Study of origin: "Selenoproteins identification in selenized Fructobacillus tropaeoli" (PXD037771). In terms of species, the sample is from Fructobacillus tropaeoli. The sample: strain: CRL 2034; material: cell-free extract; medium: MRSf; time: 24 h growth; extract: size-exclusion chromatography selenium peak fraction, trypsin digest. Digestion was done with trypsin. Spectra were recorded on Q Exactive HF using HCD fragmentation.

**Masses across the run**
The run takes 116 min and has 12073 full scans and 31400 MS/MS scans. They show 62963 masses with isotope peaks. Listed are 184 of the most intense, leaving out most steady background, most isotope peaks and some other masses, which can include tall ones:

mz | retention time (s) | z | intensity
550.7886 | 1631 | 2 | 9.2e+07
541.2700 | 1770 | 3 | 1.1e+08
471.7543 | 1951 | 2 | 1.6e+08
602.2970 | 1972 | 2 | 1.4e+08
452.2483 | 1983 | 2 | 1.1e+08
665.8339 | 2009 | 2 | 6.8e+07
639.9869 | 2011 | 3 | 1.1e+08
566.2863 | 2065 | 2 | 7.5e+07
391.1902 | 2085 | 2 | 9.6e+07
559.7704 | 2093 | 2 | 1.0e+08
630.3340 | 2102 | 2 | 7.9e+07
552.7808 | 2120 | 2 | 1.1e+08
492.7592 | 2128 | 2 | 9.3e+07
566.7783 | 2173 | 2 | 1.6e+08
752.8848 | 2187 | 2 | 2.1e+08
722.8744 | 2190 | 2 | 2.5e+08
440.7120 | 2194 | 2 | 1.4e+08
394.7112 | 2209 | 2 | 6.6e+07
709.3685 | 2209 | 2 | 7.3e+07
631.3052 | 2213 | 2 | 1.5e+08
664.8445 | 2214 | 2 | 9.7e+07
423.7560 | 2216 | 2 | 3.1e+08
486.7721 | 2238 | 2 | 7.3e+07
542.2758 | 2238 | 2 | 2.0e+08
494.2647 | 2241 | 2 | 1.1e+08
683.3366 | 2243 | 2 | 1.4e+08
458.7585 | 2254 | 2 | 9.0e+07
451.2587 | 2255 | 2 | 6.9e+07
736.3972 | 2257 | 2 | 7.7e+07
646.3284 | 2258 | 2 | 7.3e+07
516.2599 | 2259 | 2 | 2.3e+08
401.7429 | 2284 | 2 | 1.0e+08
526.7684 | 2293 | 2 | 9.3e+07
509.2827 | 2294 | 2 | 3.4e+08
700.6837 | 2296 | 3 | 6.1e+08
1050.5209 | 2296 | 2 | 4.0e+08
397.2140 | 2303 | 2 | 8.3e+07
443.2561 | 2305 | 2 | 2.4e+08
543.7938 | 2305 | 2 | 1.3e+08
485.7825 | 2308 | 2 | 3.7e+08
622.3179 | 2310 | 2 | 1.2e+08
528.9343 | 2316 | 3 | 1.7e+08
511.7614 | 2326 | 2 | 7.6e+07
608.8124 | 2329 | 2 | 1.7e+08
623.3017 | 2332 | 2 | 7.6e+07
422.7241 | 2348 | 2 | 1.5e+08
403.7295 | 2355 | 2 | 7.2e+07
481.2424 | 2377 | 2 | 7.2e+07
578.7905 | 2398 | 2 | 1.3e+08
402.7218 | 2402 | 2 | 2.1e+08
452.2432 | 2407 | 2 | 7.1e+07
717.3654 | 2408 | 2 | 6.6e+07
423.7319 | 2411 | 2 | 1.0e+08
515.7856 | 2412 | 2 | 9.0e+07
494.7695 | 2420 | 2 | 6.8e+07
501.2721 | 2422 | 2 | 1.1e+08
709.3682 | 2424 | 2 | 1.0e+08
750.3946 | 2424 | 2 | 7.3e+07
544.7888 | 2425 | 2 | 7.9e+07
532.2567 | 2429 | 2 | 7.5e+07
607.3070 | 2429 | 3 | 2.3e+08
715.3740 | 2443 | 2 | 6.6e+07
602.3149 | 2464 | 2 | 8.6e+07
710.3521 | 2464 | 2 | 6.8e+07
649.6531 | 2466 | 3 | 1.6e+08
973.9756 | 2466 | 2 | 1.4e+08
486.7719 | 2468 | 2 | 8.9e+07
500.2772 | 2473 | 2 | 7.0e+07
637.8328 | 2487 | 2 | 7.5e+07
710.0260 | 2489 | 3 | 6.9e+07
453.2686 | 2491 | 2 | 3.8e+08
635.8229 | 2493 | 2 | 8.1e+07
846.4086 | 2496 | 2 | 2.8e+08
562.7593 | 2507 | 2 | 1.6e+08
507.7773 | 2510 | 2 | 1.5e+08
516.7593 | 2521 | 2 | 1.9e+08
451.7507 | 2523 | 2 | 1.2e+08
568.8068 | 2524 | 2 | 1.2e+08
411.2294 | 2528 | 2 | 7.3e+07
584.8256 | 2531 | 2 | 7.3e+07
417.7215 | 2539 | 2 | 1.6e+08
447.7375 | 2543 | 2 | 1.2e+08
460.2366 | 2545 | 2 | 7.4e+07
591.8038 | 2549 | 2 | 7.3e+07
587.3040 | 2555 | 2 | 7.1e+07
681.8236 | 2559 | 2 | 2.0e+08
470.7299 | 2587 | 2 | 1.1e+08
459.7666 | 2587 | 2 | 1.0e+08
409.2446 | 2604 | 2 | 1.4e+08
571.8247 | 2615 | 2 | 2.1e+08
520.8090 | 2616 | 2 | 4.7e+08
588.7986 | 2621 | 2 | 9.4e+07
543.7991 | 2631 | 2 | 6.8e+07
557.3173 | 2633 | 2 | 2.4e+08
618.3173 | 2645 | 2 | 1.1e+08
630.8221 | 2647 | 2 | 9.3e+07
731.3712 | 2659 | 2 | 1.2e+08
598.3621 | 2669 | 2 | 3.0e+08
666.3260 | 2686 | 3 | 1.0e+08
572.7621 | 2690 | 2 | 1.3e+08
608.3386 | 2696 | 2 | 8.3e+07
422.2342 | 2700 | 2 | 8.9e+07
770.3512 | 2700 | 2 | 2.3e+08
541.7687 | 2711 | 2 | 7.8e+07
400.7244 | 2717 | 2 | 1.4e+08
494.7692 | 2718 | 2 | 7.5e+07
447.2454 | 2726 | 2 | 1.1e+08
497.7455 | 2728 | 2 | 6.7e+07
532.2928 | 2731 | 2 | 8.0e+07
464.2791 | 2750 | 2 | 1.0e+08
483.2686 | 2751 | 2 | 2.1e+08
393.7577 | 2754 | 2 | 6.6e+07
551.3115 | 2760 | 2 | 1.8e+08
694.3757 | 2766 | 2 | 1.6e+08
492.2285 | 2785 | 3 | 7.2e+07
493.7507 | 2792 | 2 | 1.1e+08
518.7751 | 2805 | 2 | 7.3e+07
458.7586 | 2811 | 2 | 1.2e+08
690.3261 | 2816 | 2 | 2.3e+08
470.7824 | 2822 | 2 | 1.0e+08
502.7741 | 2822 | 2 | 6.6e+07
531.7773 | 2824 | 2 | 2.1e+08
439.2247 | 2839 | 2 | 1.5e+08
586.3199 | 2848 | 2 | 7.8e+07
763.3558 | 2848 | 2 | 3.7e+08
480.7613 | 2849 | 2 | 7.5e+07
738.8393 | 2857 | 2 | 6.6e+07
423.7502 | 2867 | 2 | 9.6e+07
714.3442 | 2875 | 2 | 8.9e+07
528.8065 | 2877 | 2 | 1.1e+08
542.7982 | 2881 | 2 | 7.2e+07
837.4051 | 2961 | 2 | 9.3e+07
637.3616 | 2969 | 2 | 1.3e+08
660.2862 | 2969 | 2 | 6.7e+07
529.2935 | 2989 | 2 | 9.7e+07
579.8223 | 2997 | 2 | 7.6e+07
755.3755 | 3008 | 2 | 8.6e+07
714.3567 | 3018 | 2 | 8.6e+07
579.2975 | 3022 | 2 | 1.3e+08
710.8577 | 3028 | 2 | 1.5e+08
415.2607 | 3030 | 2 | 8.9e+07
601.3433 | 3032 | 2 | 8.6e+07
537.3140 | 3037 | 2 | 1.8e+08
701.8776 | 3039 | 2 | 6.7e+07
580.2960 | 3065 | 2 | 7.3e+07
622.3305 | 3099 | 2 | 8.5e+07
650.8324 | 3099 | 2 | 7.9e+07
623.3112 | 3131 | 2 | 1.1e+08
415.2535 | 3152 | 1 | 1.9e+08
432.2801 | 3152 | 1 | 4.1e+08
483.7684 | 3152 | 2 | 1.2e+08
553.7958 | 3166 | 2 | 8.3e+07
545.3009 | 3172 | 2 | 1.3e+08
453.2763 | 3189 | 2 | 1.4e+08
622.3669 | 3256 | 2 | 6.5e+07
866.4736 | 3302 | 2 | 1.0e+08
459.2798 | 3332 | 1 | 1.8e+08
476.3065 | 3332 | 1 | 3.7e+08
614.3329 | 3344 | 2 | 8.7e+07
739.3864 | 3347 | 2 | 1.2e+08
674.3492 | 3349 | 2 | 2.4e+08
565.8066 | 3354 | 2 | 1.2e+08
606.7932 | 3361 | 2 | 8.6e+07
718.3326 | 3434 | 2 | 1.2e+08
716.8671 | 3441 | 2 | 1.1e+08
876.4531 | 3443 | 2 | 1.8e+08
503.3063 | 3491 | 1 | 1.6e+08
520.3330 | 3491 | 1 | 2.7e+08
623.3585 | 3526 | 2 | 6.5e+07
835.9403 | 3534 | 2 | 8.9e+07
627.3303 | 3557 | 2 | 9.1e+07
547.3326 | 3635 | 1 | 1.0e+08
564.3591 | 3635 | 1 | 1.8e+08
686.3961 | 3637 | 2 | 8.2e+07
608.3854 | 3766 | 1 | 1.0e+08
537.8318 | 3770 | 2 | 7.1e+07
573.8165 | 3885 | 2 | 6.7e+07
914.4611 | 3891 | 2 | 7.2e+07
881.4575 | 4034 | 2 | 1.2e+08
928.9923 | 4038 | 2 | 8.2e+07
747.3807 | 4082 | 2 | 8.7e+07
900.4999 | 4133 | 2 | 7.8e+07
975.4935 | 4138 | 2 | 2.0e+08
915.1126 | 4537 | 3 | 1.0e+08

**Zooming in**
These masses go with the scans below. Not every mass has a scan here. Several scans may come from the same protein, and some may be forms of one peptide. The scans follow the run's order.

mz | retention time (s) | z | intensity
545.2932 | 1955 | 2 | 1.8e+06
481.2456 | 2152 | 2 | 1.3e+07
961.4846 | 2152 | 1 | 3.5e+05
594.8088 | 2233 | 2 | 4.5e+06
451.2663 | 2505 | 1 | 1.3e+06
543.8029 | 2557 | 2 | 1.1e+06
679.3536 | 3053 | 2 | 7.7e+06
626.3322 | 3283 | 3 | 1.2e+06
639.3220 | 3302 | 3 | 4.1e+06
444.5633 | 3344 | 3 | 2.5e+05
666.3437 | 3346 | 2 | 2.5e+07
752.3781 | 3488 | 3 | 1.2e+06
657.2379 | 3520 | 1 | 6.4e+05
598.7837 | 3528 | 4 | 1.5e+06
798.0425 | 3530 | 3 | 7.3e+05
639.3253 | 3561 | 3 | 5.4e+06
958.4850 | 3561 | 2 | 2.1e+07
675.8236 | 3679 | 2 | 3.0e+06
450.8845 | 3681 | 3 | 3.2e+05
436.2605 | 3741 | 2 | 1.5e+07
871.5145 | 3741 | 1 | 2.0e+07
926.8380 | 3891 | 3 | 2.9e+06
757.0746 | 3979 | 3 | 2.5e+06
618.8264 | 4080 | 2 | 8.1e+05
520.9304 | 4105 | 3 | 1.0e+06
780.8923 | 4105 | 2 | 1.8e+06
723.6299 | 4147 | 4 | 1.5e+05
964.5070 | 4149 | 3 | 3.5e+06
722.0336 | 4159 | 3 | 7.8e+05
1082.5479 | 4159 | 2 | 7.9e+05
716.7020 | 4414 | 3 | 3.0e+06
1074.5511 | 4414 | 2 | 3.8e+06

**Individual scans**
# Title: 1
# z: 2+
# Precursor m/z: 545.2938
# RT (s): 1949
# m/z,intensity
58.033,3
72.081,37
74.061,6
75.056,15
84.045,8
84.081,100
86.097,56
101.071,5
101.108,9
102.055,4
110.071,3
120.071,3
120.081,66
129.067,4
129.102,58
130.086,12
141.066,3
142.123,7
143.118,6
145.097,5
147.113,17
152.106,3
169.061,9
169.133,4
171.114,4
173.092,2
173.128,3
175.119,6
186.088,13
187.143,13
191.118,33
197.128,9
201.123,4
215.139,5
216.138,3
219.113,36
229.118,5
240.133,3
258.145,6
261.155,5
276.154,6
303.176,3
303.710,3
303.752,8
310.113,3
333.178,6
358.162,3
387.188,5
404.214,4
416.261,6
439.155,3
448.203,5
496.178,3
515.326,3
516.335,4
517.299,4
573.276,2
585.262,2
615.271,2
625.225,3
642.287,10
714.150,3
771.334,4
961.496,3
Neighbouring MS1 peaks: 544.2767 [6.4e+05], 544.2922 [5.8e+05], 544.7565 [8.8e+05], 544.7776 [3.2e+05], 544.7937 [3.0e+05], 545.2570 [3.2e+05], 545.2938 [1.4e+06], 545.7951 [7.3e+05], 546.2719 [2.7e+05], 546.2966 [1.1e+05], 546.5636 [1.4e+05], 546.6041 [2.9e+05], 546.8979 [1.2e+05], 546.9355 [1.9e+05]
Rank 1: KSLDEIQEK
Certainty: firm, 99%
Fragment assignments: 84.045 -> imm E-H2O | 84.081 -> imm K-NH3 | 86.097 -> imm L/I | 101.071 -> imm Q | 101.108 -> a1 | 102.055 -> imm E | 129.102 -> y1-H2O | 130.086 -> y1-NH3 | 147.113 -> y1 | 216.138 -> b2 | 258.145 -> y2-H2O | 276.154 -> y2 | 387.188 -> y3-NH3 | 404.214 -> y3 | 517.299 -> y4 | 961.496 -> y8

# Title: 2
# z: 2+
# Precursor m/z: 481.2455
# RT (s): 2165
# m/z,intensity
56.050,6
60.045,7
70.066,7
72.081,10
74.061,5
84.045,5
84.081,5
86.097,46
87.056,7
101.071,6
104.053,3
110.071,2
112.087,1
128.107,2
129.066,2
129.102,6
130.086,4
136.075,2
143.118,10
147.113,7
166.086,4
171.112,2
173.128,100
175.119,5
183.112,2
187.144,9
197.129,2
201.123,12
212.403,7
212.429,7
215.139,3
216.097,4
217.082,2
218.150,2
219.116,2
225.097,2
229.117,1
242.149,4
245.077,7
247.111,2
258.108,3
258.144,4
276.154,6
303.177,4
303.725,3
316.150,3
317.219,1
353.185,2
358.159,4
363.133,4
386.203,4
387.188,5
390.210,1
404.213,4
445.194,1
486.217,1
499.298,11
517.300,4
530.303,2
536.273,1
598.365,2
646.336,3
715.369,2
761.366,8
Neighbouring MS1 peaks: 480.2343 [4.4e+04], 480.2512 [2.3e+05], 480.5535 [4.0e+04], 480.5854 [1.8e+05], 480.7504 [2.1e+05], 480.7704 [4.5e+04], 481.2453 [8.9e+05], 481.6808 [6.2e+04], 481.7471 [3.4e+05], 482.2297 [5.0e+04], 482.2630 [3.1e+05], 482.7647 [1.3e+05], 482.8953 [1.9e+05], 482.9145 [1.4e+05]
Compared with scan 1, the neutral mass is about 128.10 Da lighter. Recurring here: that scan's y1, y2, y3 and y4.
Rank 1: SLDEIQEK
Certainty: firm, 99%
Fragment assignments: 60.045 -> a1 | 84.045 -> imm E-H2O | 84.081 -> imm K-NH3 | 86.097 -> imm L/I | 101.071 -> imm Q | 129.102 -> y1-H2O | 130.086 -> y1-NH3 | 147.113 -> y1 | 173.128 -> a2 | 183.112 -> b2-H2O | 201.123 -> b2 | 217.082 -> DE-CO internal | 229.117 -> LD internal | 242.149 -> IQ internal | 245.077 -> DE internal | 258.108 -> QE internal | 258.144 -> y2-H2O | 276.154 -> y2 | 316.150 -> b3 | 358.159 -> LDE internal | 386.203 -> y3-H2O | 387.188 -> y3-NH3 | 404.213 -> y3 | 445.194 -> b4 | 486.217 -> DEIQ internal | 517.300 -> y4 | 646.336 -> y5 | 761.366 -> y6

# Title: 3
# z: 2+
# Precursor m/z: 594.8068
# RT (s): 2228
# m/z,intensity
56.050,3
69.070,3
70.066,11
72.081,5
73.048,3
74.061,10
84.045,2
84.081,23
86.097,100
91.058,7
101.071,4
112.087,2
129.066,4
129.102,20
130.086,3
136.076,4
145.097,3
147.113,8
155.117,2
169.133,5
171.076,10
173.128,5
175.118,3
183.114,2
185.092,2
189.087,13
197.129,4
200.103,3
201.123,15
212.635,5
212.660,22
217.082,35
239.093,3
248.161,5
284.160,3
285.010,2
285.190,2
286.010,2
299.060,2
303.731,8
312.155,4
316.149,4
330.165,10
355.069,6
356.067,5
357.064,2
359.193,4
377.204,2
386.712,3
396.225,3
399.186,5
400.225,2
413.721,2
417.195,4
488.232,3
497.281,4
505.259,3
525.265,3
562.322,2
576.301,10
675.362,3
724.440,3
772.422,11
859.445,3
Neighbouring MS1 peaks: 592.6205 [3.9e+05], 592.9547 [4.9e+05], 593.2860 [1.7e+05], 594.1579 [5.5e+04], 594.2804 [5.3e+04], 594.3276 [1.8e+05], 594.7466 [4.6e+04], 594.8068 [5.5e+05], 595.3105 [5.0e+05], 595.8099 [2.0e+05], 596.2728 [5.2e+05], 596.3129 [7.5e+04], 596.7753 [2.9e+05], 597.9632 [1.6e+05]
Rank 1: TDISPVAQETK
Certainty: firm, 99%
Fragment assignments: 70.066 -> imm P | 72.081 -> imm V | 74.061 -> a1 | 84.045 -> imm E-H2O | 84.081 -> imm K-NH3 | 86.097 -> imm L/I | 101.071 -> imm Q | 129.102 -> y1-H2O | 130.086 -> y1-NH3 | 147.113 -> y1 | 169.133 -> PV-CO internal | 173.128 -> IS-CO internal | 183.114 -> IS-H2O internal | 185.092 -> SP internal | 189.087 -> a2 | 197.129 -> PV internal | 200.103 -> AQ internal | 201.123 -> IS internal | 217.082 -> b2 | 248.161 -> y2 | 284.160 -> SPV internal | 312.155 -> b3-H2O | 316.149 -> DIS internal | 330.165 -> b3 | 359.193 -> y3-H2O | 377.204 -> y3 | 386.712 -> y7++ | 396.225 -> PVAQ internal | 399.186 -> b4-H2O | 417.195 -> b4 | 488.232 -> y4-NH3 | 505.259 -> y4 | 525.265 -> PVAQE internal | 576.301 -> y5 | 675.362 -> y6 | 772.422 -> y7 | 859.445 -> y8

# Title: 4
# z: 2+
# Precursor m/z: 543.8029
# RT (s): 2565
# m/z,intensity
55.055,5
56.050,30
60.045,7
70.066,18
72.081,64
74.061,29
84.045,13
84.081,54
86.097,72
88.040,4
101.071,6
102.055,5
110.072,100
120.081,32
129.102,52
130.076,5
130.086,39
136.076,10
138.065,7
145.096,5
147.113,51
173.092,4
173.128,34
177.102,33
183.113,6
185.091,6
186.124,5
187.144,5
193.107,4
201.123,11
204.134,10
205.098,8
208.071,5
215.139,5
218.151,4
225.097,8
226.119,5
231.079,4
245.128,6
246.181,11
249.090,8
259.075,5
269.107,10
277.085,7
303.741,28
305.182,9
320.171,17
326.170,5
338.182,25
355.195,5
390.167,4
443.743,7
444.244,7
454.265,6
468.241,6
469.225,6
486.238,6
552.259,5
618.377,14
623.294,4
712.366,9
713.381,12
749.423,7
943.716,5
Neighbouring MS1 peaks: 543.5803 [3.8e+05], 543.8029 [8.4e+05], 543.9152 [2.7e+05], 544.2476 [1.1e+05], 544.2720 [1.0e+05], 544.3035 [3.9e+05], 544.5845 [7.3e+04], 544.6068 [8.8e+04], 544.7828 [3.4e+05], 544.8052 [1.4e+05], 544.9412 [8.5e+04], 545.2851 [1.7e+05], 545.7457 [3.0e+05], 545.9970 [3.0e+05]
Rank 1: SLHMTVTAVK
Certainty: firm, 99%
Fragment assignments: 60.045 -> a1 | 72.081 -> imm V | 74.061 -> imm T | 84.081 -> imm K-NH3 | 86.097 -> imm L/I | 110.072 -> imm H | 129.102 -> y1-H2O | 130.086 -> y1-NH3 | 145.096 -> TA-CO internal | 147.113 -> y1 | 173.092 -> TA internal | 173.128 -> a2 | 183.113 -> b2-H2O | 201.123 -> b2 | 246.181 -> y2 | 269.107 -> HM internal | 320.171 -> b3-H2O | 326.170 -> b6-H2O++ | 338.182 -> b3 | 443.743 -> y8++ | 444.244 -> y8++ iso1 | 469.225 -> b4 | 552.259 -> b5-H2O | 618.377 -> y6 | 749.423 -> y7
Looks chimeric with: M[Oxidation]EITSDSHPFYTGK [z=3] - 204.134 -> y2 | 277.085 -> b2 | 305.182 -> y3 | 390.167 -> b3 | 468.241 -> y4 | 712.366 -> y6

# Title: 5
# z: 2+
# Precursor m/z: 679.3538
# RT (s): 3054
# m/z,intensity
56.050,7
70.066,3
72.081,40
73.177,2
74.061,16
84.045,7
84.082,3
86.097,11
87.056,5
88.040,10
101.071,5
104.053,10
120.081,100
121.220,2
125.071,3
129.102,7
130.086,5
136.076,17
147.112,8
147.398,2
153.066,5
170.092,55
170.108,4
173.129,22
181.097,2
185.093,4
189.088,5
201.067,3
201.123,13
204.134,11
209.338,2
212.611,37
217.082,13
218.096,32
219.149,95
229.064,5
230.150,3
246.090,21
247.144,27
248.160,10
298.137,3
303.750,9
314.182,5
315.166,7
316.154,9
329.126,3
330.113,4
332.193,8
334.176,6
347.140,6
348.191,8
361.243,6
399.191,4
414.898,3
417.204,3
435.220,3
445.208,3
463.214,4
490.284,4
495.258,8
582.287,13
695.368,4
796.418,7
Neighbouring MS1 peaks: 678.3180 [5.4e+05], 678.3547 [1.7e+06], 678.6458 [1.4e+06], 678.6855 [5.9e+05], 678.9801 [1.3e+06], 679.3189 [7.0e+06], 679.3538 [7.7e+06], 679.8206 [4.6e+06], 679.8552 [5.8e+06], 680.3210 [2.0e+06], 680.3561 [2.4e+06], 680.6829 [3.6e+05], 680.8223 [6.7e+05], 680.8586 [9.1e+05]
Rank 1: FVSEVTLSYQGK
Certainty: firm, 99%
Fragment assignments: 72.081 -> imm V | 74.061 -> imm T | 84.045 -> imm E-H2O | 84.082 -> imm K-NH3 | 86.097 -> imm L/I | 101.071 -> imm Q | 120.081 -> imm F | 129.102 -> y1-H2O | 130.086 -> y1-NH3 | 136.076 -> imm Y | 147.112 -> y1 | 173.129 -> VT-CO internal | 189.088 -> SE-CO internal | 201.123 -> VT internal | 204.134 -> y2 | 217.082 -> SE internal | 219.149 -> a2 | 247.144 -> b2 | 314.182 -> y3-H2O | 315.166 -> y3-NH3 | 332.193 -> y3 | 334.176 -> b3 | 348.191 -> y6++ | 435.220 -> a4 | 445.208 -> b4-H2O | 463.214 -> b4 | 495.258 -> y4 | 582.287 -> y5 | 695.368 -> y6 | 796.418 -> y7

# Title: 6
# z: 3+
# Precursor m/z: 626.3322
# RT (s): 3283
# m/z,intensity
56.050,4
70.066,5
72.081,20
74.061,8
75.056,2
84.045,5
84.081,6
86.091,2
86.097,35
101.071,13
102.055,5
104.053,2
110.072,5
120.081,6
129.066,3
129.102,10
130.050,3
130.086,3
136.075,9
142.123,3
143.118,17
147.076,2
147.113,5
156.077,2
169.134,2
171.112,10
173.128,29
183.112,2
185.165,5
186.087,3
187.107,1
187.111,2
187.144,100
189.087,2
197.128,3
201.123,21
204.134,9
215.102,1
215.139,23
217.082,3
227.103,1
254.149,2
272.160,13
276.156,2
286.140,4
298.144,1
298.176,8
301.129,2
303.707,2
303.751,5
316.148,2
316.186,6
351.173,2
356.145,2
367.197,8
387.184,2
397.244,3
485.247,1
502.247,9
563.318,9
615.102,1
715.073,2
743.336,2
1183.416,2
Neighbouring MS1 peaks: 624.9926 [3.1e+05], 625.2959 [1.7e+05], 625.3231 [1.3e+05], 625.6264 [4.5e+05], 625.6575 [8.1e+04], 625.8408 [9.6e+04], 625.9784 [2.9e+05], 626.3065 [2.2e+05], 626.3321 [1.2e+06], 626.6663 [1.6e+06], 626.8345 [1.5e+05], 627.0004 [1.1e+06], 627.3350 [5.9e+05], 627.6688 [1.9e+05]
Rank 1: TITVAVDTYVNHPVYGK
Certainty: good, 90%
Fragment assignments: 70.066 -> imm P | 72.081 -> imm V | 74.061 -> y1++ | 84.081 -> imm K-NH3 | 86.097 -> imm L/I | 110.072 -> imm H | 129.102 -> y1-H2O | 130.086 -> y1-NH3 | 136.075 -> imm Y | 143.118 -> VA-CO internal | 147.113 -> y1 | 171.112 -> VA internal | 173.128 -> TV-CO internal | 183.112 -> TV-H2O internal | 187.107 -> y2-NH3 | 187.144 -> a2 | 189.087 -> DT-CO internal | 197.128 -> b2-H2O | 201.123 -> TV internal | 204.134 -> y2 | 215.102 -> VD internal | 215.139 -> b2 | 217.082 -> DT internal | 254.149 -> TVA-H2O internal | 272.160 -> TVA internal | 286.140 -> AVD internal | 298.176 -> b3-H2O | 316.148 -> VDT internal | 316.186 -> b3 | 367.197 -> y3 | 387.184 -> AVDT internal | 397.244 -> b4-H2O | 563.318 -> y5

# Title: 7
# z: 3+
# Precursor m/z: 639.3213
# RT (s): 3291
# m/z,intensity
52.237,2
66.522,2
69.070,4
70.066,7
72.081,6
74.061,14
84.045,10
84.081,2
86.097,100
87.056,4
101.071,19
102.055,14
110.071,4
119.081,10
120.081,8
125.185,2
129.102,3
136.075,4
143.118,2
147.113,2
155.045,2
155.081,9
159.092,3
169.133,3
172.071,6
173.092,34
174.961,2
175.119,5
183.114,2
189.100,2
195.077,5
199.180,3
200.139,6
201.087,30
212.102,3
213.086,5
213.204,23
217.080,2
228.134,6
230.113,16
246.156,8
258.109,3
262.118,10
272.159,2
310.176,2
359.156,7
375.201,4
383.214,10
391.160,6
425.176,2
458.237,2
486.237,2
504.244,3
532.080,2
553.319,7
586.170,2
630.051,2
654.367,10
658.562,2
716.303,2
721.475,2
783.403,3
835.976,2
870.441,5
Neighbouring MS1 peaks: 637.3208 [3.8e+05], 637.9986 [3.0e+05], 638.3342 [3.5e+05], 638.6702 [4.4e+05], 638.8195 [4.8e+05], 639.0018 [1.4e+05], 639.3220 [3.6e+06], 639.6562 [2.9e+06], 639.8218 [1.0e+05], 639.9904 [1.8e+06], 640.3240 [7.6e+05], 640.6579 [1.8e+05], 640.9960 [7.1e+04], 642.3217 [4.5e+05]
Rank 1: AETQEFNIISETGIHAR
Certainty: firm, 99%
Fragment assignments: 74.061 -> imm T | 84.045 -> imm E-H2O | 86.097 -> imm L/I | 87.056 -> imm N | 101.071 -> imm Q | 102.055 -> imm E | 110.071 -> imm H | 120.081 -> imm F | 173.092 -> a2 | 175.119 -> y1 | 200.139 -> NI-CO internal | 201.087 -> b2 | 212.102 -> TQ-H2O internal | 217.080 -> SE internal | 228.134 -> NI internal | 230.113 -> TQ internal | 246.156 -> y2 | 258.109 -> QE internal | 262.118 -> FN internal | 272.159 -> TGI internal | 359.156 -> ETQ internal | 375.201 -> FNI internal | 383.214 -> y3 | 391.160 -> EFN internal | 504.244 -> EFNI internal | 553.319 -> y5 | 654.367 -> y6 | 783.403 -> y7 | 870.441 -> y8

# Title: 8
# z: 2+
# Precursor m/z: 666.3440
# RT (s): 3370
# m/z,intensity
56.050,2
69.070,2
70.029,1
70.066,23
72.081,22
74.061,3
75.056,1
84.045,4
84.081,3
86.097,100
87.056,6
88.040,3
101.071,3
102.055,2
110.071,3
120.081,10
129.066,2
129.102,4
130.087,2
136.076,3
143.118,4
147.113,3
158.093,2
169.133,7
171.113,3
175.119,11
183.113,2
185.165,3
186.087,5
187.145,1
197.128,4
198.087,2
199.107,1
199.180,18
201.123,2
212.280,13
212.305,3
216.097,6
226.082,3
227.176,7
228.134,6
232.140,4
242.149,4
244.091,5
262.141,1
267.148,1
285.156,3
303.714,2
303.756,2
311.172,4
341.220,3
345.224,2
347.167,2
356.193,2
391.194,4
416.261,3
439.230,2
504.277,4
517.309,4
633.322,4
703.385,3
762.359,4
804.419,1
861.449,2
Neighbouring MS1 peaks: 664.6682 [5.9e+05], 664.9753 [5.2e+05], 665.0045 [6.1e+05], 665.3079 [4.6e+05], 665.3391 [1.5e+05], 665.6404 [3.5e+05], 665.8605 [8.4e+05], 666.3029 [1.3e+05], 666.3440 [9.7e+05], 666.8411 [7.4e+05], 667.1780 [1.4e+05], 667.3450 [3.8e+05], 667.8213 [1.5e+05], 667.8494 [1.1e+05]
Rank 1: AGINTIEELTDR
Certainty: firm, 99%
Fragment assignments: 74.061 -> imm T | 84.045 -> imm E-H2O | 86.097 -> imm L/I | 87.056 -> imm N | 88.040 -> imm D | 101.071 -> a2 | 102.055 -> imm E | 129.066 -> b2 | 158.093 -> y1-NH3 | 175.119 -> y1 | 242.149 -> b3 | 285.156 -> GIN internal | 356.193 -> b4 | 391.194 -> y3 | 439.230 -> b5-H2O | 504.277 -> y4 | 633.322 -> y5 | 762.359 -> y6

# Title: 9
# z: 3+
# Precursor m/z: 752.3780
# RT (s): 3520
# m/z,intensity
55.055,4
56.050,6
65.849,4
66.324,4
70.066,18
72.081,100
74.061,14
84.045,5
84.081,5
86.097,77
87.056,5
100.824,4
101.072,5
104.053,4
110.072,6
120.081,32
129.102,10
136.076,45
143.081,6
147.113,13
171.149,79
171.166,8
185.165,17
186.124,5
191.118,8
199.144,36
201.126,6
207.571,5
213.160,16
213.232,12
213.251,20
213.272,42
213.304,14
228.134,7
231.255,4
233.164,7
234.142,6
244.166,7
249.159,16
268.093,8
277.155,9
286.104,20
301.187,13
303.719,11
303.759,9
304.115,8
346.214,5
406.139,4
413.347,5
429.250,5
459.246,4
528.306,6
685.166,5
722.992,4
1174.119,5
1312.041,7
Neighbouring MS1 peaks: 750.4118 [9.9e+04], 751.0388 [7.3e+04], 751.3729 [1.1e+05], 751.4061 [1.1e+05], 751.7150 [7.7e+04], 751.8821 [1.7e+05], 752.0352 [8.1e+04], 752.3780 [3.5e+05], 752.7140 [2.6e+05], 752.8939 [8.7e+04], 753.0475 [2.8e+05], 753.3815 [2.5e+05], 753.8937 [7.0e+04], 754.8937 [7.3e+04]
Rank 1: VVFATDSAEEHALEIDVQGPK
Certainty: good, 90%
Fragment assignments: 70.066 -> imm P | 72.081 -> imm V | 74.061 -> y1++ | 84.045 -> imm E-H2O | 84.081 -> imm K-NH3 | 86.097 -> imm L/I | 101.072 -> imm Q | 110.072 -> imm H | 120.081 -> imm F | 129.102 -> y1-H2O | 147.113 -> y1 | 171.149 -> a2 | 199.144 -> b2 | 228.134 -> VQ internal | 244.166 -> y2 | 286.104 -> TDS-H2O internal | 301.187 -> y3 | 304.115 -> TDS internal | 346.214 -> b3 | 429.250 -> y4 | 528.306 -> y5

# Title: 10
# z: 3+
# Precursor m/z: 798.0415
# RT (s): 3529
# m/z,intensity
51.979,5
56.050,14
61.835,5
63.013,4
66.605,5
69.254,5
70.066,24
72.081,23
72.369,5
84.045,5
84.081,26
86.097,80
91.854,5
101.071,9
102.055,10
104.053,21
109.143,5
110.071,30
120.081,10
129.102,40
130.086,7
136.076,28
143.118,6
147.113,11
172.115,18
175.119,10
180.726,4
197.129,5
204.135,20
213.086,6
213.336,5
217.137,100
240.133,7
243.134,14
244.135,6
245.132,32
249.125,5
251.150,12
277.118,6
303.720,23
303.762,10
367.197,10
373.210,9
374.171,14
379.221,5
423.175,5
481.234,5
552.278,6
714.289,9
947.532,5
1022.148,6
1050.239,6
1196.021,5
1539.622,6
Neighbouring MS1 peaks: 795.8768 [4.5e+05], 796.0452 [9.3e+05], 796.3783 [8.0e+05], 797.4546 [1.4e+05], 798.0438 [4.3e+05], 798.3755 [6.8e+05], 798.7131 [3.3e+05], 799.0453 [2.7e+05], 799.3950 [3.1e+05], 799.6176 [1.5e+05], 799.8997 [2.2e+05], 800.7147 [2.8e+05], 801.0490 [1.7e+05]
Rank 1: MIEFEKPDIHNIEEDANYGK
Certainty: good, 90%
Fragment assignments: 70.066 -> imm P | 84.045 -> imm E-H2O | 84.081 -> imm K-NH3 | 86.097 -> imm L/I | 102.055 -> imm E | 104.053 -> imm M | 110.071 -> imm H | 120.081 -> imm F | 129.102 -> y1-H2O | 130.086 -> y1-NH3 | 136.076 -> imm Y | 147.113 -> y1 | 204.135 -> y2 | 213.086 -> PD internal | 217.137 -> a2 | 243.134 -> IE internal | 245.132 -> b2 | 249.125 -> EF-CO internal | 251.150 -> IH internal | 277.118 -> EF internal | 367.197 -> y3 | 374.171 -> b3 | 481.234 -> y4 | 552.278 -> y5

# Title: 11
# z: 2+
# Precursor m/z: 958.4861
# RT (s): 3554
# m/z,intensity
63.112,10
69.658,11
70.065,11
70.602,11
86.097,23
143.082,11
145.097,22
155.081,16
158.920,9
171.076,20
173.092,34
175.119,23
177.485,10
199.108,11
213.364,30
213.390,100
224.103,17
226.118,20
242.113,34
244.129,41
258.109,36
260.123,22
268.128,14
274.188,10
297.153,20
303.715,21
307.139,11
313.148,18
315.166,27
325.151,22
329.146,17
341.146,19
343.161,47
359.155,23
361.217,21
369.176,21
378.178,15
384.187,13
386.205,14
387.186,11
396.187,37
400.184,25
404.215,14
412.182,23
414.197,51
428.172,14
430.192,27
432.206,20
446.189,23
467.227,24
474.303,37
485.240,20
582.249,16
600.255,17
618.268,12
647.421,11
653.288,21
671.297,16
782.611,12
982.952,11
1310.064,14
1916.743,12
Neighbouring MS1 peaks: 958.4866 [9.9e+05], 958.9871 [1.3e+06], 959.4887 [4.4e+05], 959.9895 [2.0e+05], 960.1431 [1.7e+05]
Rank 1: ATSTAADAAPIEDLDLSVR
Certainty: good, 90%
Fragment assignments: 70.065 -> imm P | 86.097 -> imm L/I | 145.097 -> a2 | 155.081 -> b2-H2O | 173.092 -> b2 | 175.119 -> y1 | 226.118 -> TAA-H2O internal | 242.113 -> b3-H2O | 244.129 -> TAA internal | 258.109 -> AAD internal | 260.123 -> b3 | 274.188 -> y2 | 329.146 -> AADA internal | 343.161 -> b4-H2O | 359.155 -> TAAD internal | 361.217 -> y3 | 404.215 -> a5 | 414.197 -> b5-H2O | 432.206 -> b5 | 474.303 -> y4 | 485.240 -> b6-H2O | 600.255 -> b7-H2O | 618.268 -> b7 | 671.297 -> b8-H2O

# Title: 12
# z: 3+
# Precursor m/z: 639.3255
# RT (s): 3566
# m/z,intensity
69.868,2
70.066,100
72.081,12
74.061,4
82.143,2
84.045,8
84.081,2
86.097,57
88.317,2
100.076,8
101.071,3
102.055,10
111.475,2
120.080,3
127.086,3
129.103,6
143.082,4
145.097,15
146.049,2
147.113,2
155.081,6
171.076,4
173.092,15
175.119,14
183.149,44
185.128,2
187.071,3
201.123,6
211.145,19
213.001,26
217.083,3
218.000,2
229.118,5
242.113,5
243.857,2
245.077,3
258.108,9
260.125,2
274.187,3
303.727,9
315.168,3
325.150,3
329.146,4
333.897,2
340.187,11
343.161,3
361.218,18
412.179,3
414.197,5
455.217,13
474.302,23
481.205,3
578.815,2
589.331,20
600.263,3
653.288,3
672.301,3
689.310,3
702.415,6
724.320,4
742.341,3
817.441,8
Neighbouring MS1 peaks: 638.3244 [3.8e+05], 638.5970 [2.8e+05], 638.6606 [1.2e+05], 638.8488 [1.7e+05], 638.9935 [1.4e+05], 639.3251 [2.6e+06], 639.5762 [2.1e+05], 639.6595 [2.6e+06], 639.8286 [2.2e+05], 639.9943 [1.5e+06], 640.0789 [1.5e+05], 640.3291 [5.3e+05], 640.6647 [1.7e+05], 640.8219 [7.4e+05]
Same neutral mass as scan 11, at another charge and at about the same time. The peaks in common include that scan's b2, b3, y1, y2, y3 and y4.
Rank 1: ATSTAADAAPIEDLDLSVR
Certainty: firm, 99%
Fragment assignments: 70.066 -> imm P | 72.081 -> imm V | 74.061 -> imm T | 84.045 -> imm E-H2O | 86.097 -> imm L/I | 102.055 -> imm E | 143.082 -> AA internal | 145.097 -> a2 | 155.081 -> b2-H2O | 173.092 -> b2 | 175.119 -> y1 | 183.149 -> PI-CO internal | 187.071 -> AD internal | 201.123 -> LS internal | 211.145 -> PI internal | 217.083 -> ED-CO internal | 229.118 -> DL internal | 242.113 -> b3-H2O | 245.077 -> ED internal | 258.108 -> AAD internal | 260.125 -> b3 | 274.187 -> y2 | 329.146 -> AADA internal | 340.187 -> PIE internal | 343.161 -> b4-H2O | 361.218 -> y3 | 414.197 -> b5-H2O | 455.217 -> PIED internal | 474.302 -> y4 | 578.815 -> y10++ | 589.331 -> y5 | 600.263 -> b7-H2O | 689.310 -> b8 | 702.415 -> y6 | 742.341 -> b9-H2O | 817.441 -> y7

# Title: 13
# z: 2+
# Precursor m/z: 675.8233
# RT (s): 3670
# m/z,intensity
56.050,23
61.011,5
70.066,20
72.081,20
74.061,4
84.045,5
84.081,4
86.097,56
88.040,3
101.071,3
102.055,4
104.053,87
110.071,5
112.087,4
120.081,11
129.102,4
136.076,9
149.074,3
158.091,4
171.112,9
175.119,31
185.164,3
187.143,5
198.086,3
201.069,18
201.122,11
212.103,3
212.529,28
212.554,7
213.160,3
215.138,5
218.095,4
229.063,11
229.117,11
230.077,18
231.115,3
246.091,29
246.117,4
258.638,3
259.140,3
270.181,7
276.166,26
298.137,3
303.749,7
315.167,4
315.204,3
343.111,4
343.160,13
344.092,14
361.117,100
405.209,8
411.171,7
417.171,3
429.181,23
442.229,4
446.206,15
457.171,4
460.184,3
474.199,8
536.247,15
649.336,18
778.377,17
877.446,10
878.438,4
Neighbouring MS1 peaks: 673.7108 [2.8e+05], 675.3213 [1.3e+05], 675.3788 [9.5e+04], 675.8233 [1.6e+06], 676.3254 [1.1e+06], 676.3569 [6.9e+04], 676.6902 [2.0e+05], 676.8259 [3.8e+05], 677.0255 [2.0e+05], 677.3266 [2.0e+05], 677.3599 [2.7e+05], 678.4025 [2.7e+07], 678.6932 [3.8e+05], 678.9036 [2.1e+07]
Rank 1: MNDIVEIMETR
Certainty: firm, 99%
Fragment assignments: 72.081 -> imm V | 74.061 -> imm T | 84.045 -> imm E-H2O | 86.097 -> imm L/I | 88.040 -> imm D | 102.055 -> imm E | 104.053 -> imm M | 112.087 -> imm R-NH3 | 158.091 -> y1-NH3 | 175.119 -> y1 | 185.164 -> IV-CO internal | 201.122 -> DI-CO internal | 213.160 -> IV internal | 218.095 -> a2 | 229.063 -> b2-NH3 | 229.117 -> DI internal | 230.077 -> ND internal | 246.091 -> b2 | 259.140 -> y2-NH3 | 276.166 -> y2 | 343.111 -> b3-H2O | 343.160 -> NDI internal | 344.092 -> b3-NH3 | 361.117 -> b3 | 405.209 -> y3 | 442.229 -> NDIV internal | 446.206 -> a4 | 457.171 -> b4-NH3 | 474.199 -> b4 | 536.247 -> y4 | 649.336 -> y5 | 778.377 -> y6 | 877.446 -> y7

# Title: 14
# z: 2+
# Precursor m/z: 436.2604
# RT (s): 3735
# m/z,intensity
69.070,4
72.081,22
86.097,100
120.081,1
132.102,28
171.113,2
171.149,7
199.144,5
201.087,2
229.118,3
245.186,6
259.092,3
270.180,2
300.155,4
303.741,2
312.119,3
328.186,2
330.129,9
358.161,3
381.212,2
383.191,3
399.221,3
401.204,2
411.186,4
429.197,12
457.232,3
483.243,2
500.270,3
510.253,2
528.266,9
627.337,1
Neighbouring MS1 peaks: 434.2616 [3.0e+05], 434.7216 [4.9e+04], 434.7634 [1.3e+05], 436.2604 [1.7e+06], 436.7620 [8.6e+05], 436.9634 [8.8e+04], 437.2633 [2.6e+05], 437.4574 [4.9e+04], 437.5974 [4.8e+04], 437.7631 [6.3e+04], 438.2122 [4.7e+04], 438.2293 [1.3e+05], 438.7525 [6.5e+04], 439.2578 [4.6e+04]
Rank 1: VVEEAVIL
Certainty: firm, 99%
Fragment assignments: 72.081 -> imm V | 86.097 -> imm L/I | 132.102 -> y1 | 171.113 -> AV internal | 171.149 -> a2 | 199.144 -> b2 | 201.087 -> EA internal | 229.118 -> VE internal | 245.186 -> y2 | 259.092 -> EE internal | 300.155 -> EAV internal | 312.119 -> EEA-H2O internal | 328.186 -> b3 | 330.129 -> EEA internal | 358.161 -> VEE internal | 429.197 -> VEEA internal | 457.232 -> b4 | 500.270 -> a5 | 510.253 -> b5-H2O | 528.266 -> b5 | 627.337 -> b6

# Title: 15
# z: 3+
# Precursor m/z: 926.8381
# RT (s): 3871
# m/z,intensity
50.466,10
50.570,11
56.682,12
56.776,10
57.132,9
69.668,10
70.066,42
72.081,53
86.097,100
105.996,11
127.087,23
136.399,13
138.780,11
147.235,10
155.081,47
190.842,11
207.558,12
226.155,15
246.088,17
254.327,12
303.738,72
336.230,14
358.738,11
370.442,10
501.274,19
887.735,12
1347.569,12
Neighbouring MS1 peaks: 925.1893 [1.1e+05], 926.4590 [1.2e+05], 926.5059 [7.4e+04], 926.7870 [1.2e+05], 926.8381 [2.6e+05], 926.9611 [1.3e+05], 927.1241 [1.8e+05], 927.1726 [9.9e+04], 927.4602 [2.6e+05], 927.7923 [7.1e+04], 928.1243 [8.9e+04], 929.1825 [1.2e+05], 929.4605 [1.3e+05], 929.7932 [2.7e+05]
Rank 1: unidentified

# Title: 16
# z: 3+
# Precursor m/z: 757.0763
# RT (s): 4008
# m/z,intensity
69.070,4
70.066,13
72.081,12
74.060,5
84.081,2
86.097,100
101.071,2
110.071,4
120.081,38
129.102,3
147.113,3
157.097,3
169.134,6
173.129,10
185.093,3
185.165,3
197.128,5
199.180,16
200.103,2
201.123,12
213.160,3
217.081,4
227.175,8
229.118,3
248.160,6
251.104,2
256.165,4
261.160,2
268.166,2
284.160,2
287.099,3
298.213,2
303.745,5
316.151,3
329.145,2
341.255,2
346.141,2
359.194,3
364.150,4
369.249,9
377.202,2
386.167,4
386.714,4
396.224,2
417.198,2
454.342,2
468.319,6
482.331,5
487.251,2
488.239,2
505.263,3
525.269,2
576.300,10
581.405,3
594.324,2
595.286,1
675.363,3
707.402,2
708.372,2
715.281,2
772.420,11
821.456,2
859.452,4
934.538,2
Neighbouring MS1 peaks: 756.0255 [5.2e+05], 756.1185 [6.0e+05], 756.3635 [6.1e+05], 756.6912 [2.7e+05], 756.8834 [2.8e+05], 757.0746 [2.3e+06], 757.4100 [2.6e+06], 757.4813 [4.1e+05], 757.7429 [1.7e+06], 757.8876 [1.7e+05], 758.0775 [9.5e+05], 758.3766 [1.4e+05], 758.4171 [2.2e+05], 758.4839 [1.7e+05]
Compared with scan 3, this peptide measures about 1080.61 Da heavier. Recurring here: scan 3's y2, y3, y4, y5, y6, y7, y7++ and y8.
Rank 1: ILTEHLNLFTDISPVAQETK
Certainty: firm, 99%
Fragment assignments: 70.066 -> imm P | 72.081 -> imm V | 74.060 -> y1++ | 84.081 -> imm K-NH3 | 86.097 -> imm L/I | 101.071 -> imm Q | 110.071 -> imm H | 120.081 -> imm F | 129.102 -> y1-H2O | 147.113 -> y1 | 157.097 -> SP-CO internal | 169.134 -> PV-CO internal | 173.129 -> IS-CO internal | 185.093 -> SP internal | 197.128 -> PV internal | 199.180 -> a2 | 200.103 -> AQ internal | 201.123 -> IS internal | 217.081 -> TD internal | 227.175 -> b2 | 229.118 -> DI internal | 248.160 -> y2 | 261.160 -> LF internal | 268.166 -> PVA internal | 284.160 -> SPV internal | 316.151 -> DIS internal | 329.145 -> AQE internal | 346.141 -> FTD-H2O internal | 359.194 -> y3-H2O | 364.150 -> FTD internal | 377.202 -> y3 | 386.714 -> y7++ | 396.224 -> PVAQ internal | 417.198 -> TDIS internal | 487.251 -> y4-H2O | 488.239 -> y4-NH3 | 505.263 -> y4 | 525.269 -> PVAQE internal | 576.300 -> y5 | 594.324 -> b5 | 675.363 -> y6 | 707.402 -> b6 | 772.420 -> y7 | 821.456 -> b7 | 859.452 -> y8 | 934.538 -> b8

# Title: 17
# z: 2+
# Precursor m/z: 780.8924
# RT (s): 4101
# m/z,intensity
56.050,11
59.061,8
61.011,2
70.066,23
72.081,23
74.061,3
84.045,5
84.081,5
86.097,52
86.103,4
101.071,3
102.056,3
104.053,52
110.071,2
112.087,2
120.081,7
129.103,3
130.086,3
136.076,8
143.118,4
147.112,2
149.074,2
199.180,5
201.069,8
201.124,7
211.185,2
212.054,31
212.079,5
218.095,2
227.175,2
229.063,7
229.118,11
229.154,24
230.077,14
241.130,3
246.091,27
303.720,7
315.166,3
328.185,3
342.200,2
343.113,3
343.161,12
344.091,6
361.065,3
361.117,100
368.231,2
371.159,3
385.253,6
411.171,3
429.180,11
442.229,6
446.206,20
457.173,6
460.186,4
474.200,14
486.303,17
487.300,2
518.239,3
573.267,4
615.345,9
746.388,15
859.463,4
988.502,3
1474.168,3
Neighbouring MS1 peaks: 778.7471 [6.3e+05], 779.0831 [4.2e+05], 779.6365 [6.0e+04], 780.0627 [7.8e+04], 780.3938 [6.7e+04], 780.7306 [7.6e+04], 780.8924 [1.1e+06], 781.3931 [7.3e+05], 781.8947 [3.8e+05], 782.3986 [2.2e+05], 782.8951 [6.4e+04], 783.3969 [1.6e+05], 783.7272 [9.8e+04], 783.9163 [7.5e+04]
Relative to scan 13, this peptide measures about 210.14 Da heavier. Shared peaks include that scan's b2, b3 and b4. Moved by the same mass: scan 13's y1 to 385.253 (y3 here), y2 to 486.303 (y4 here), y3 to 615.345 (y5 here), y4 to 746.388 (y6 here), y5 to 859.463 (y7 here).
Rank 1: MNDIVEIMETRPL
Certainty: firm, 99%
Fragment assignments: 70.066 -> imm P | 72.081 -> imm V | 74.061 -> imm T | 84.045 -> imm E-H2O | 86.097 -> imm L/I | 102.056 -> imm E | 104.053 -> imm M | 112.087 -> imm R-NH3 | 201.124 -> DI-CO internal | 218.095 -> a2 | 229.063 -> b2-NH3 | 229.118 -> DI internal | 229.154 -> y2 | 230.077 -> ND internal | 246.091 -> b2 | 328.185 -> DIV internal | 342.200 -> IVE internal | 343.161 -> NDI internal | 344.091 -> b3-NH3 | 361.117 -> b3 | 368.231 -> y3-NH3 | 385.253 -> y3 | 442.229 -> NDIV internal | 446.206 -> a4 | 457.173 -> b4-NH3 | 474.200 -> b4 | 486.303 -> y4 | 518.239 -> METR internal | 573.267 -> b5 | 615.345 -> y5 | 746.388 -> y6 | 859.463 -> y7 | 988.502 -> y8

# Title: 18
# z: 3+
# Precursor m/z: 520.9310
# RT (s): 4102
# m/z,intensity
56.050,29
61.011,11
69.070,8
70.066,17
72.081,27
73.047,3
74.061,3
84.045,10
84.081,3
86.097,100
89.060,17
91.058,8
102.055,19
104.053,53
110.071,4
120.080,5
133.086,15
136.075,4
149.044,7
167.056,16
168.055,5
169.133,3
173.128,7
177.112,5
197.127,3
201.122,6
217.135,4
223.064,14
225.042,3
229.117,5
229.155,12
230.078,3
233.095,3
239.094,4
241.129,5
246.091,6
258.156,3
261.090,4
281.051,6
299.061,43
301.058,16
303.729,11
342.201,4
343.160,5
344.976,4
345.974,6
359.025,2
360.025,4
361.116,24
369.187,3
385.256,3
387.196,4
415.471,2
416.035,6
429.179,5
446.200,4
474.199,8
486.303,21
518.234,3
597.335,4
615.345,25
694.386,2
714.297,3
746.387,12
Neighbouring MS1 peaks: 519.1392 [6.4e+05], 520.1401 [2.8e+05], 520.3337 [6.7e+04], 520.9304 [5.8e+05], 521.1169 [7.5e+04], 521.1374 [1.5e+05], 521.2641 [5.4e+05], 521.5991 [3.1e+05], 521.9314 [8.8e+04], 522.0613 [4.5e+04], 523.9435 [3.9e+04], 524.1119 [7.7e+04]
Same neutral mass as scan 17, in a different charge state and at about the same time. Shared peaks include scan 17's b2, b3, b4, y2, y3, y4, y5 and y6.
Rank 1: MNDIVEIMETRPL
Certainty: firm, 99%
Fragment assignments: 70.066 -> imm P | 72.081 -> imm V | 74.061 -> imm T | 84.045 -> imm E-H2O | 86.097 -> imm L/I | 102.055 -> imm E | 104.053 -> imm M | 201.122 -> DI-CO internal | 229.117 -> DI internal | 229.155 -> y2 | 230.078 -> ND internal | 233.095 -> ME-CO internal | 246.091 -> b2 | 258.156 -> TR internal | 261.090 -> ME internal | 342.201 -> IVE internal | 343.160 -> NDI internal | 361.116 -> b3 | 369.187 -> ETR-H2O internal | 385.256 -> y3 | 387.196 -> ETR internal | 474.199 -> b4 | 486.303 -> y4 | 597.335 -> y5-H2O | 615.345 -> y5 | 746.387 -> y6

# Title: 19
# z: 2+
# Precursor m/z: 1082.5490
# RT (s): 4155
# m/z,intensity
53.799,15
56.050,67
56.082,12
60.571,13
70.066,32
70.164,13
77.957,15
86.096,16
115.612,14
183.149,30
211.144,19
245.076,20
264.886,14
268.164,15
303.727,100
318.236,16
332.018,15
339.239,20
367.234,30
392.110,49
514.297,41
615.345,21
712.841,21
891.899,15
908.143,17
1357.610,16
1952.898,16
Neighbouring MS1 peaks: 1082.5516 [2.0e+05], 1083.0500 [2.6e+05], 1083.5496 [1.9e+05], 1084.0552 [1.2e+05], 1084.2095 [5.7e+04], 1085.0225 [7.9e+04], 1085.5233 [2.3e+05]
Rank 1: DEM[Oxidation]PIGVLTVDSIYTPIER
Certainty: tentative, 60%
Fragment assignments: 70.066 -> imm P | 86.096 -> imm L/I | 245.076 -> b2 | 268.164 -> PIG internal | 367.234 -> PIGV internal | 392.110 -> b3 | 514.297 -> y4 | 615.345 -> y5

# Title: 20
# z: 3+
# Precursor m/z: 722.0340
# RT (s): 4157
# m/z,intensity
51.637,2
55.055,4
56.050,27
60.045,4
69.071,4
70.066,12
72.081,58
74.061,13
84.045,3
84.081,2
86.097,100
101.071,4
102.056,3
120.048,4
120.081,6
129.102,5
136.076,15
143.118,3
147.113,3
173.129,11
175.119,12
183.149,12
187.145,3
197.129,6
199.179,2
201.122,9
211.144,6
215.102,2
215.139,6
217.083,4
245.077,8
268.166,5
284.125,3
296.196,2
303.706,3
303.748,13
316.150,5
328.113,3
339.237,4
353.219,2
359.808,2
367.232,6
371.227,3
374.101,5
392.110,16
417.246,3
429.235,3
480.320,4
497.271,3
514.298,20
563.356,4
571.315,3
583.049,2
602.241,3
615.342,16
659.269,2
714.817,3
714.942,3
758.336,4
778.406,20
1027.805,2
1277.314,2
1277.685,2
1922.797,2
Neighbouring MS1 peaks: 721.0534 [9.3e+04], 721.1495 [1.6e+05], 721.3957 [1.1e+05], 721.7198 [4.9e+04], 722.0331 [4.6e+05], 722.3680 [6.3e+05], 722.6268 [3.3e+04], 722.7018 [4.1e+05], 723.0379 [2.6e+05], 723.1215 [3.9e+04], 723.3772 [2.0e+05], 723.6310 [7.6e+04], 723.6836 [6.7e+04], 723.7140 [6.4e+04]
Rank 1: DEM[Oxidation]PIGVLTVDSIYTPIER
Certainty: firm, 99%
Fragment assignments: 60.045 -> imm S | 70.066 -> imm P | 72.081 -> imm V | 74.061 -> imm T | 84.045 -> imm E-H2O | 86.097 -> imm L/I | 102.056 -> imm E | 136.076 -> imm Y | 173.129 -> TV-CO internal | 175.119 -> y1 | 183.149 -> PI-CO internal | 187.145 -> LT-CO internal | 197.129 -> LT-H2O internal | 201.122 -> TV internal | 211.144 -> PI internal | 215.102 -> VD internal | 215.139 -> LT internal | 217.083 -> a2 | 245.077 -> b2 | 268.166 -> PIG internal | 316.150 -> TVD internal | 328.113 -> b3-CH4SO | 367.232 -> PIGV internal | 371.227 -> GVLT internal | 374.101 -> b3-H2O | 392.110 -> b3 | 417.246 -> y3 | 429.235 -> LTVD internal | 480.320 -> PIGVL internal | 497.271 -> y4-NH3 | 514.298 -> y4 | 602.241 -> b5 | 615.342 -> y5 | 659.269 -> b6 | 758.336 -> b7 | 778.406 -> y6

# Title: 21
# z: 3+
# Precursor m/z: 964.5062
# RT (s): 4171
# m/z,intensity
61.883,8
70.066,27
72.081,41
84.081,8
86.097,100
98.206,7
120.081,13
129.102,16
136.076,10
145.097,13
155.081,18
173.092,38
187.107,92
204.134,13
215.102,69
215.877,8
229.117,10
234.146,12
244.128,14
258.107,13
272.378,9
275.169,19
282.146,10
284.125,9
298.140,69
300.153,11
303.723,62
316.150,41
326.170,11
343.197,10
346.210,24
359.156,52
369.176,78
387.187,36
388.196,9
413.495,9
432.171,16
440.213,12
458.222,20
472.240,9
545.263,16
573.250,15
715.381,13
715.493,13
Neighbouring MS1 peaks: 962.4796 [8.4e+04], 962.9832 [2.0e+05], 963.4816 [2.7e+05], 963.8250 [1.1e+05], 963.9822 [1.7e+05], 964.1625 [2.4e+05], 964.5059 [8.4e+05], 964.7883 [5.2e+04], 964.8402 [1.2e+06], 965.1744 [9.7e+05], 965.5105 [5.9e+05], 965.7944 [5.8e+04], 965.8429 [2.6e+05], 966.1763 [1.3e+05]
Rank 1: DVTAADLTGSADIEVLNPDLHIATLAAGK
Certainty: good, 90%
Fragment assignments: 70.066 -> imm P | 72.081 -> imm V | 84.081 -> imm K-NH3 | 86.097 -> imm L/I | 129.102 -> y1-H2O | 145.097 -> TA-CO internal | 155.081 -> TA-H2O internal | 173.092 -> TA internal | 187.107 -> a2 | 204.134 -> y2 | 215.102 -> b2 | 229.117 -> DL internal | 244.128 -> TAA internal | 258.107 -> AAD internal | 275.169 -> y3 | 298.140 -> b3-H2O | 300.153 -> ADL internal | 316.150 -> b3 | 326.170 -> PDL internal | 343.197 -> VTAA internal | 346.210 -> y4 | 359.156 -> TAAD internal | 369.176 -> b4-H2O | 387.187 -> b4 | 440.213 -> b5-H2O | 458.222 -> b5 | 573.250 -> b6

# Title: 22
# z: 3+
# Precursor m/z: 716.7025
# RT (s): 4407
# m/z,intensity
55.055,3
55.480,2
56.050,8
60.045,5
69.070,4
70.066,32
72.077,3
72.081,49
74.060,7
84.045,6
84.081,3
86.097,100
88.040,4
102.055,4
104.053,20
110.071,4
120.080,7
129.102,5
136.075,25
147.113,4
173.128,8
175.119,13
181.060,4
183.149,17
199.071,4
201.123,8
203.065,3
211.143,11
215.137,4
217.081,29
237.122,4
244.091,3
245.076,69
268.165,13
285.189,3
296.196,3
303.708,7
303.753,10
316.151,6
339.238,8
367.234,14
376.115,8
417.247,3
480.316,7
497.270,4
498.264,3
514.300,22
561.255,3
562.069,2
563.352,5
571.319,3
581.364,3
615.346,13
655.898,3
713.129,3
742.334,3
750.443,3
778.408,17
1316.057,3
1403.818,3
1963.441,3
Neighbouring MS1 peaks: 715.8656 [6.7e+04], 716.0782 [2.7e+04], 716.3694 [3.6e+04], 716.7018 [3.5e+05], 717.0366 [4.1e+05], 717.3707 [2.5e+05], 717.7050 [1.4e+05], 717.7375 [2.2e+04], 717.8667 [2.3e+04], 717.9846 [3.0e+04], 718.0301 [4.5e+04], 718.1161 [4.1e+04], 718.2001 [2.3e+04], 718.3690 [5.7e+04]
Against scan 20, this peptide measures about 15.99 Da lighter. The peaks in common include that scan's b2, y1, y3, y4, y5 and y6. Shifted by that mass: scan 20's b3 to 376.115, b7 to 742.334.
Rank 1: DEMPIGVLTVDSIYTPIER
Certainty: good, 90%
Fragment assignments: 60.045 -> imm S | 70.066 -> imm P | 72.081 -> imm V | 74.060 -> imm T | 84.045 -> imm E-H2O | 86.097 -> imm L/I | 88.040 -> a1 | 102.055 -> imm E | 104.053 -> imm M | 136.075 -> imm Y | 173.128 -> TV-CO internal | 175.119 -> y1 | 183.149 -> PI-CO internal | 201.123 -> TV internal | 203.065 -> DS internal | 211.143 -> PI internal | 215.137 -> LT internal | 217.081 -> a2 | 245.076 -> b2 | 268.165 -> PIG internal | 316.151 -> TVD internal | 367.234 -> PIGV internal | 376.115 -> b3 | 417.247 -> y3 | 480.316 -> PIGVL internal | 497.270 -> y4-NH3 | 514.300 -> y4 | 581.364 -> PIGVLT internal | 615.346 -> y5 | 742.334 -> b7 | 778.408 -> y6

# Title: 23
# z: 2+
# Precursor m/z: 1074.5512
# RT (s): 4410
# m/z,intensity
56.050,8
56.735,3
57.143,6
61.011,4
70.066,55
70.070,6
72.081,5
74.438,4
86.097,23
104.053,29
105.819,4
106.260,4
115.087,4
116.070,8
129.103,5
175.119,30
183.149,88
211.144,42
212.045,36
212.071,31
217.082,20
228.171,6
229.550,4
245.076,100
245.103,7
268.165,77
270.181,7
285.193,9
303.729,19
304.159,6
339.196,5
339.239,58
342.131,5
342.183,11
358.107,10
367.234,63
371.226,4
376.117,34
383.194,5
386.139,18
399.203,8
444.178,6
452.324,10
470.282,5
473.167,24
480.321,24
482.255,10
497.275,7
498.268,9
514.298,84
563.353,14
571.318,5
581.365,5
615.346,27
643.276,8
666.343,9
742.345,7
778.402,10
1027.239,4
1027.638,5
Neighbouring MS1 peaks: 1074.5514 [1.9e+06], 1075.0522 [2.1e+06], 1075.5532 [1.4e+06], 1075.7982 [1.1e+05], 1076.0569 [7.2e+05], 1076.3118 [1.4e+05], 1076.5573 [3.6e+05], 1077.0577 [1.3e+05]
The same neutral mass as scan 22, at another charge and at about the same time. The peaks in common include that scan's b2, b3, b7, y1, y4, y5 and y6.
Rank 1: DEMPIGVLTVDSIYTPIER
Certainty: firm, 99%
Fragment assignments: 70.066 -> imm P | 72.081 -> imm V | 86.097 -> imm L/I | 104.053 -> imm M | 175.119 -> y1 | 183.149 -> PI-CO internal | 211.144 -> PI internal | 217.082 -> a2 | 245.076 -> b2 | 268.165 -> PIG internal | 270.181 -> IGV internal | 304.159 -> y2 | 342.183 -> MPI internal | 358.107 -> b3-H2O | 367.234 -> PIGV internal | 371.226 -> GVLT internal | 376.117 -> b3 | 399.203 -> MPIG internal | 473.167 -> b4 | 480.321 -> PIGVL internal | 497.275 -> y4-NH3 | 514.298 -> y4 | 581.365 -> PIGVLT internal | 615.346 -> y5 | 643.276 -> b6 | 742.345 -> b7 | 778.402 -> y6

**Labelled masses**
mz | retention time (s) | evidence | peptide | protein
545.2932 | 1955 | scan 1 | KSLDEIQEK | rpoA
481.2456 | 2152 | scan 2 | SLDEIQEK | rpoA
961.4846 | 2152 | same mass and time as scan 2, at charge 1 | SLDEIQEK | rpoA
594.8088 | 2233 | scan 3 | TDISPVAQETK | rpoA
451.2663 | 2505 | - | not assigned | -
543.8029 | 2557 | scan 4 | SLHMTVTAVK | rpoA
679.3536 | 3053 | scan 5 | FVSEVTLSYQGK | Phosphocarrier protein HPr (A0A3F3H1B3)
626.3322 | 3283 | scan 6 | TITVAVDTYVNHPVYGK | rpsQ
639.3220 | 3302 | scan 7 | AETQEFNIISETGIHAR | Phosphocarrier protein HPr (A0A3F3H1B3)
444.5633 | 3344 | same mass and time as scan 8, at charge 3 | AGINTIEELTDR | rpoA
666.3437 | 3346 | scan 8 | AGINTIEELTDR | rpoA
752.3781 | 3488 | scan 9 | VVFATDSAEEHALEIDVQGPK | rpoA
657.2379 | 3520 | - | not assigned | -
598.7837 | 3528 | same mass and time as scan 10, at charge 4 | MIEFEKPDIHNIEEDANYGK | rpoA
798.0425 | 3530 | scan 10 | MIEFEKPDIHNIEEDANYGK | rpoA
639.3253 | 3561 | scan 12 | ATSTAADAAPIEDLDLSVR | rpoA
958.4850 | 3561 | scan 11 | ATSTAADAAPIEDLDLSVR | rpoA
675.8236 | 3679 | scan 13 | MNDIVEIMETR | rpsQ
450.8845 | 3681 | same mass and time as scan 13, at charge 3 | MNDIVEIMETR | rpsQ
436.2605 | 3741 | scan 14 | VVEEAVIL | rpsQ
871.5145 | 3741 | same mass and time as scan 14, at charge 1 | VVEEAVIL | rpsQ
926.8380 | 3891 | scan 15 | not assigned | -
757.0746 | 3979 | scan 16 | ILTEHLNLFTDISPVAQETK | rpoA
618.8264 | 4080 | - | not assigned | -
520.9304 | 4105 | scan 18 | MNDIVEIMETRPL | rpsQ
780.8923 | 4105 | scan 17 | MNDIVEIMETRPL | rpsQ
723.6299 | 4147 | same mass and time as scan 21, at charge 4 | DVTAADLTGSADIEVLNPDLHIATLAAGK | rpoA
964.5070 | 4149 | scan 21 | DVTAADLTGSADIEVLNPDLHIATLAAGK | rpoA
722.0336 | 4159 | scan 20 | DEM[Oxidation]PIGVLTVDSIYTPIER | rpoA
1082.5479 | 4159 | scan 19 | DEM[Oxidation]PIGVLTVDSIYTPIER (uncertain) | rpoA, if the peptide is right
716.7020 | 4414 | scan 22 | DEMPIGVLTVDSIYTPIER | rpoA
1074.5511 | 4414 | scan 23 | DEMPIGVLTVDSIYTPIER | rpoA

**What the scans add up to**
- Scans 1, 2, 3, 4, 8, 9, 10, 11, 12, 16, 20, 21, 22 and 23: 11 peptides of DNA-directed RNA polymerase subunit alpha (rpoA, A0A3F3H3N8). These scans cover residues 1-20, 83-142, 157-175, 216-235, 243-261, 269-280 and 294-302 of its 314 residues. Scan 19 may belong here too.
- Scans 5 and 7: 2 peptides of Phosphocarrier protein HPr (FTRO_0040660, A0A3F3H1B3). These scans cover residues 2-18 and 30-41 of its 89 residues.
- Scans 6, 13, 14, 17 and 18: 4 peptides of Small ribosomal subunit protein uS17 (rpsQ, A0A3F3HGP3). These scans cover residues 23-39, 58-70 and 81-88 of its 88 residues.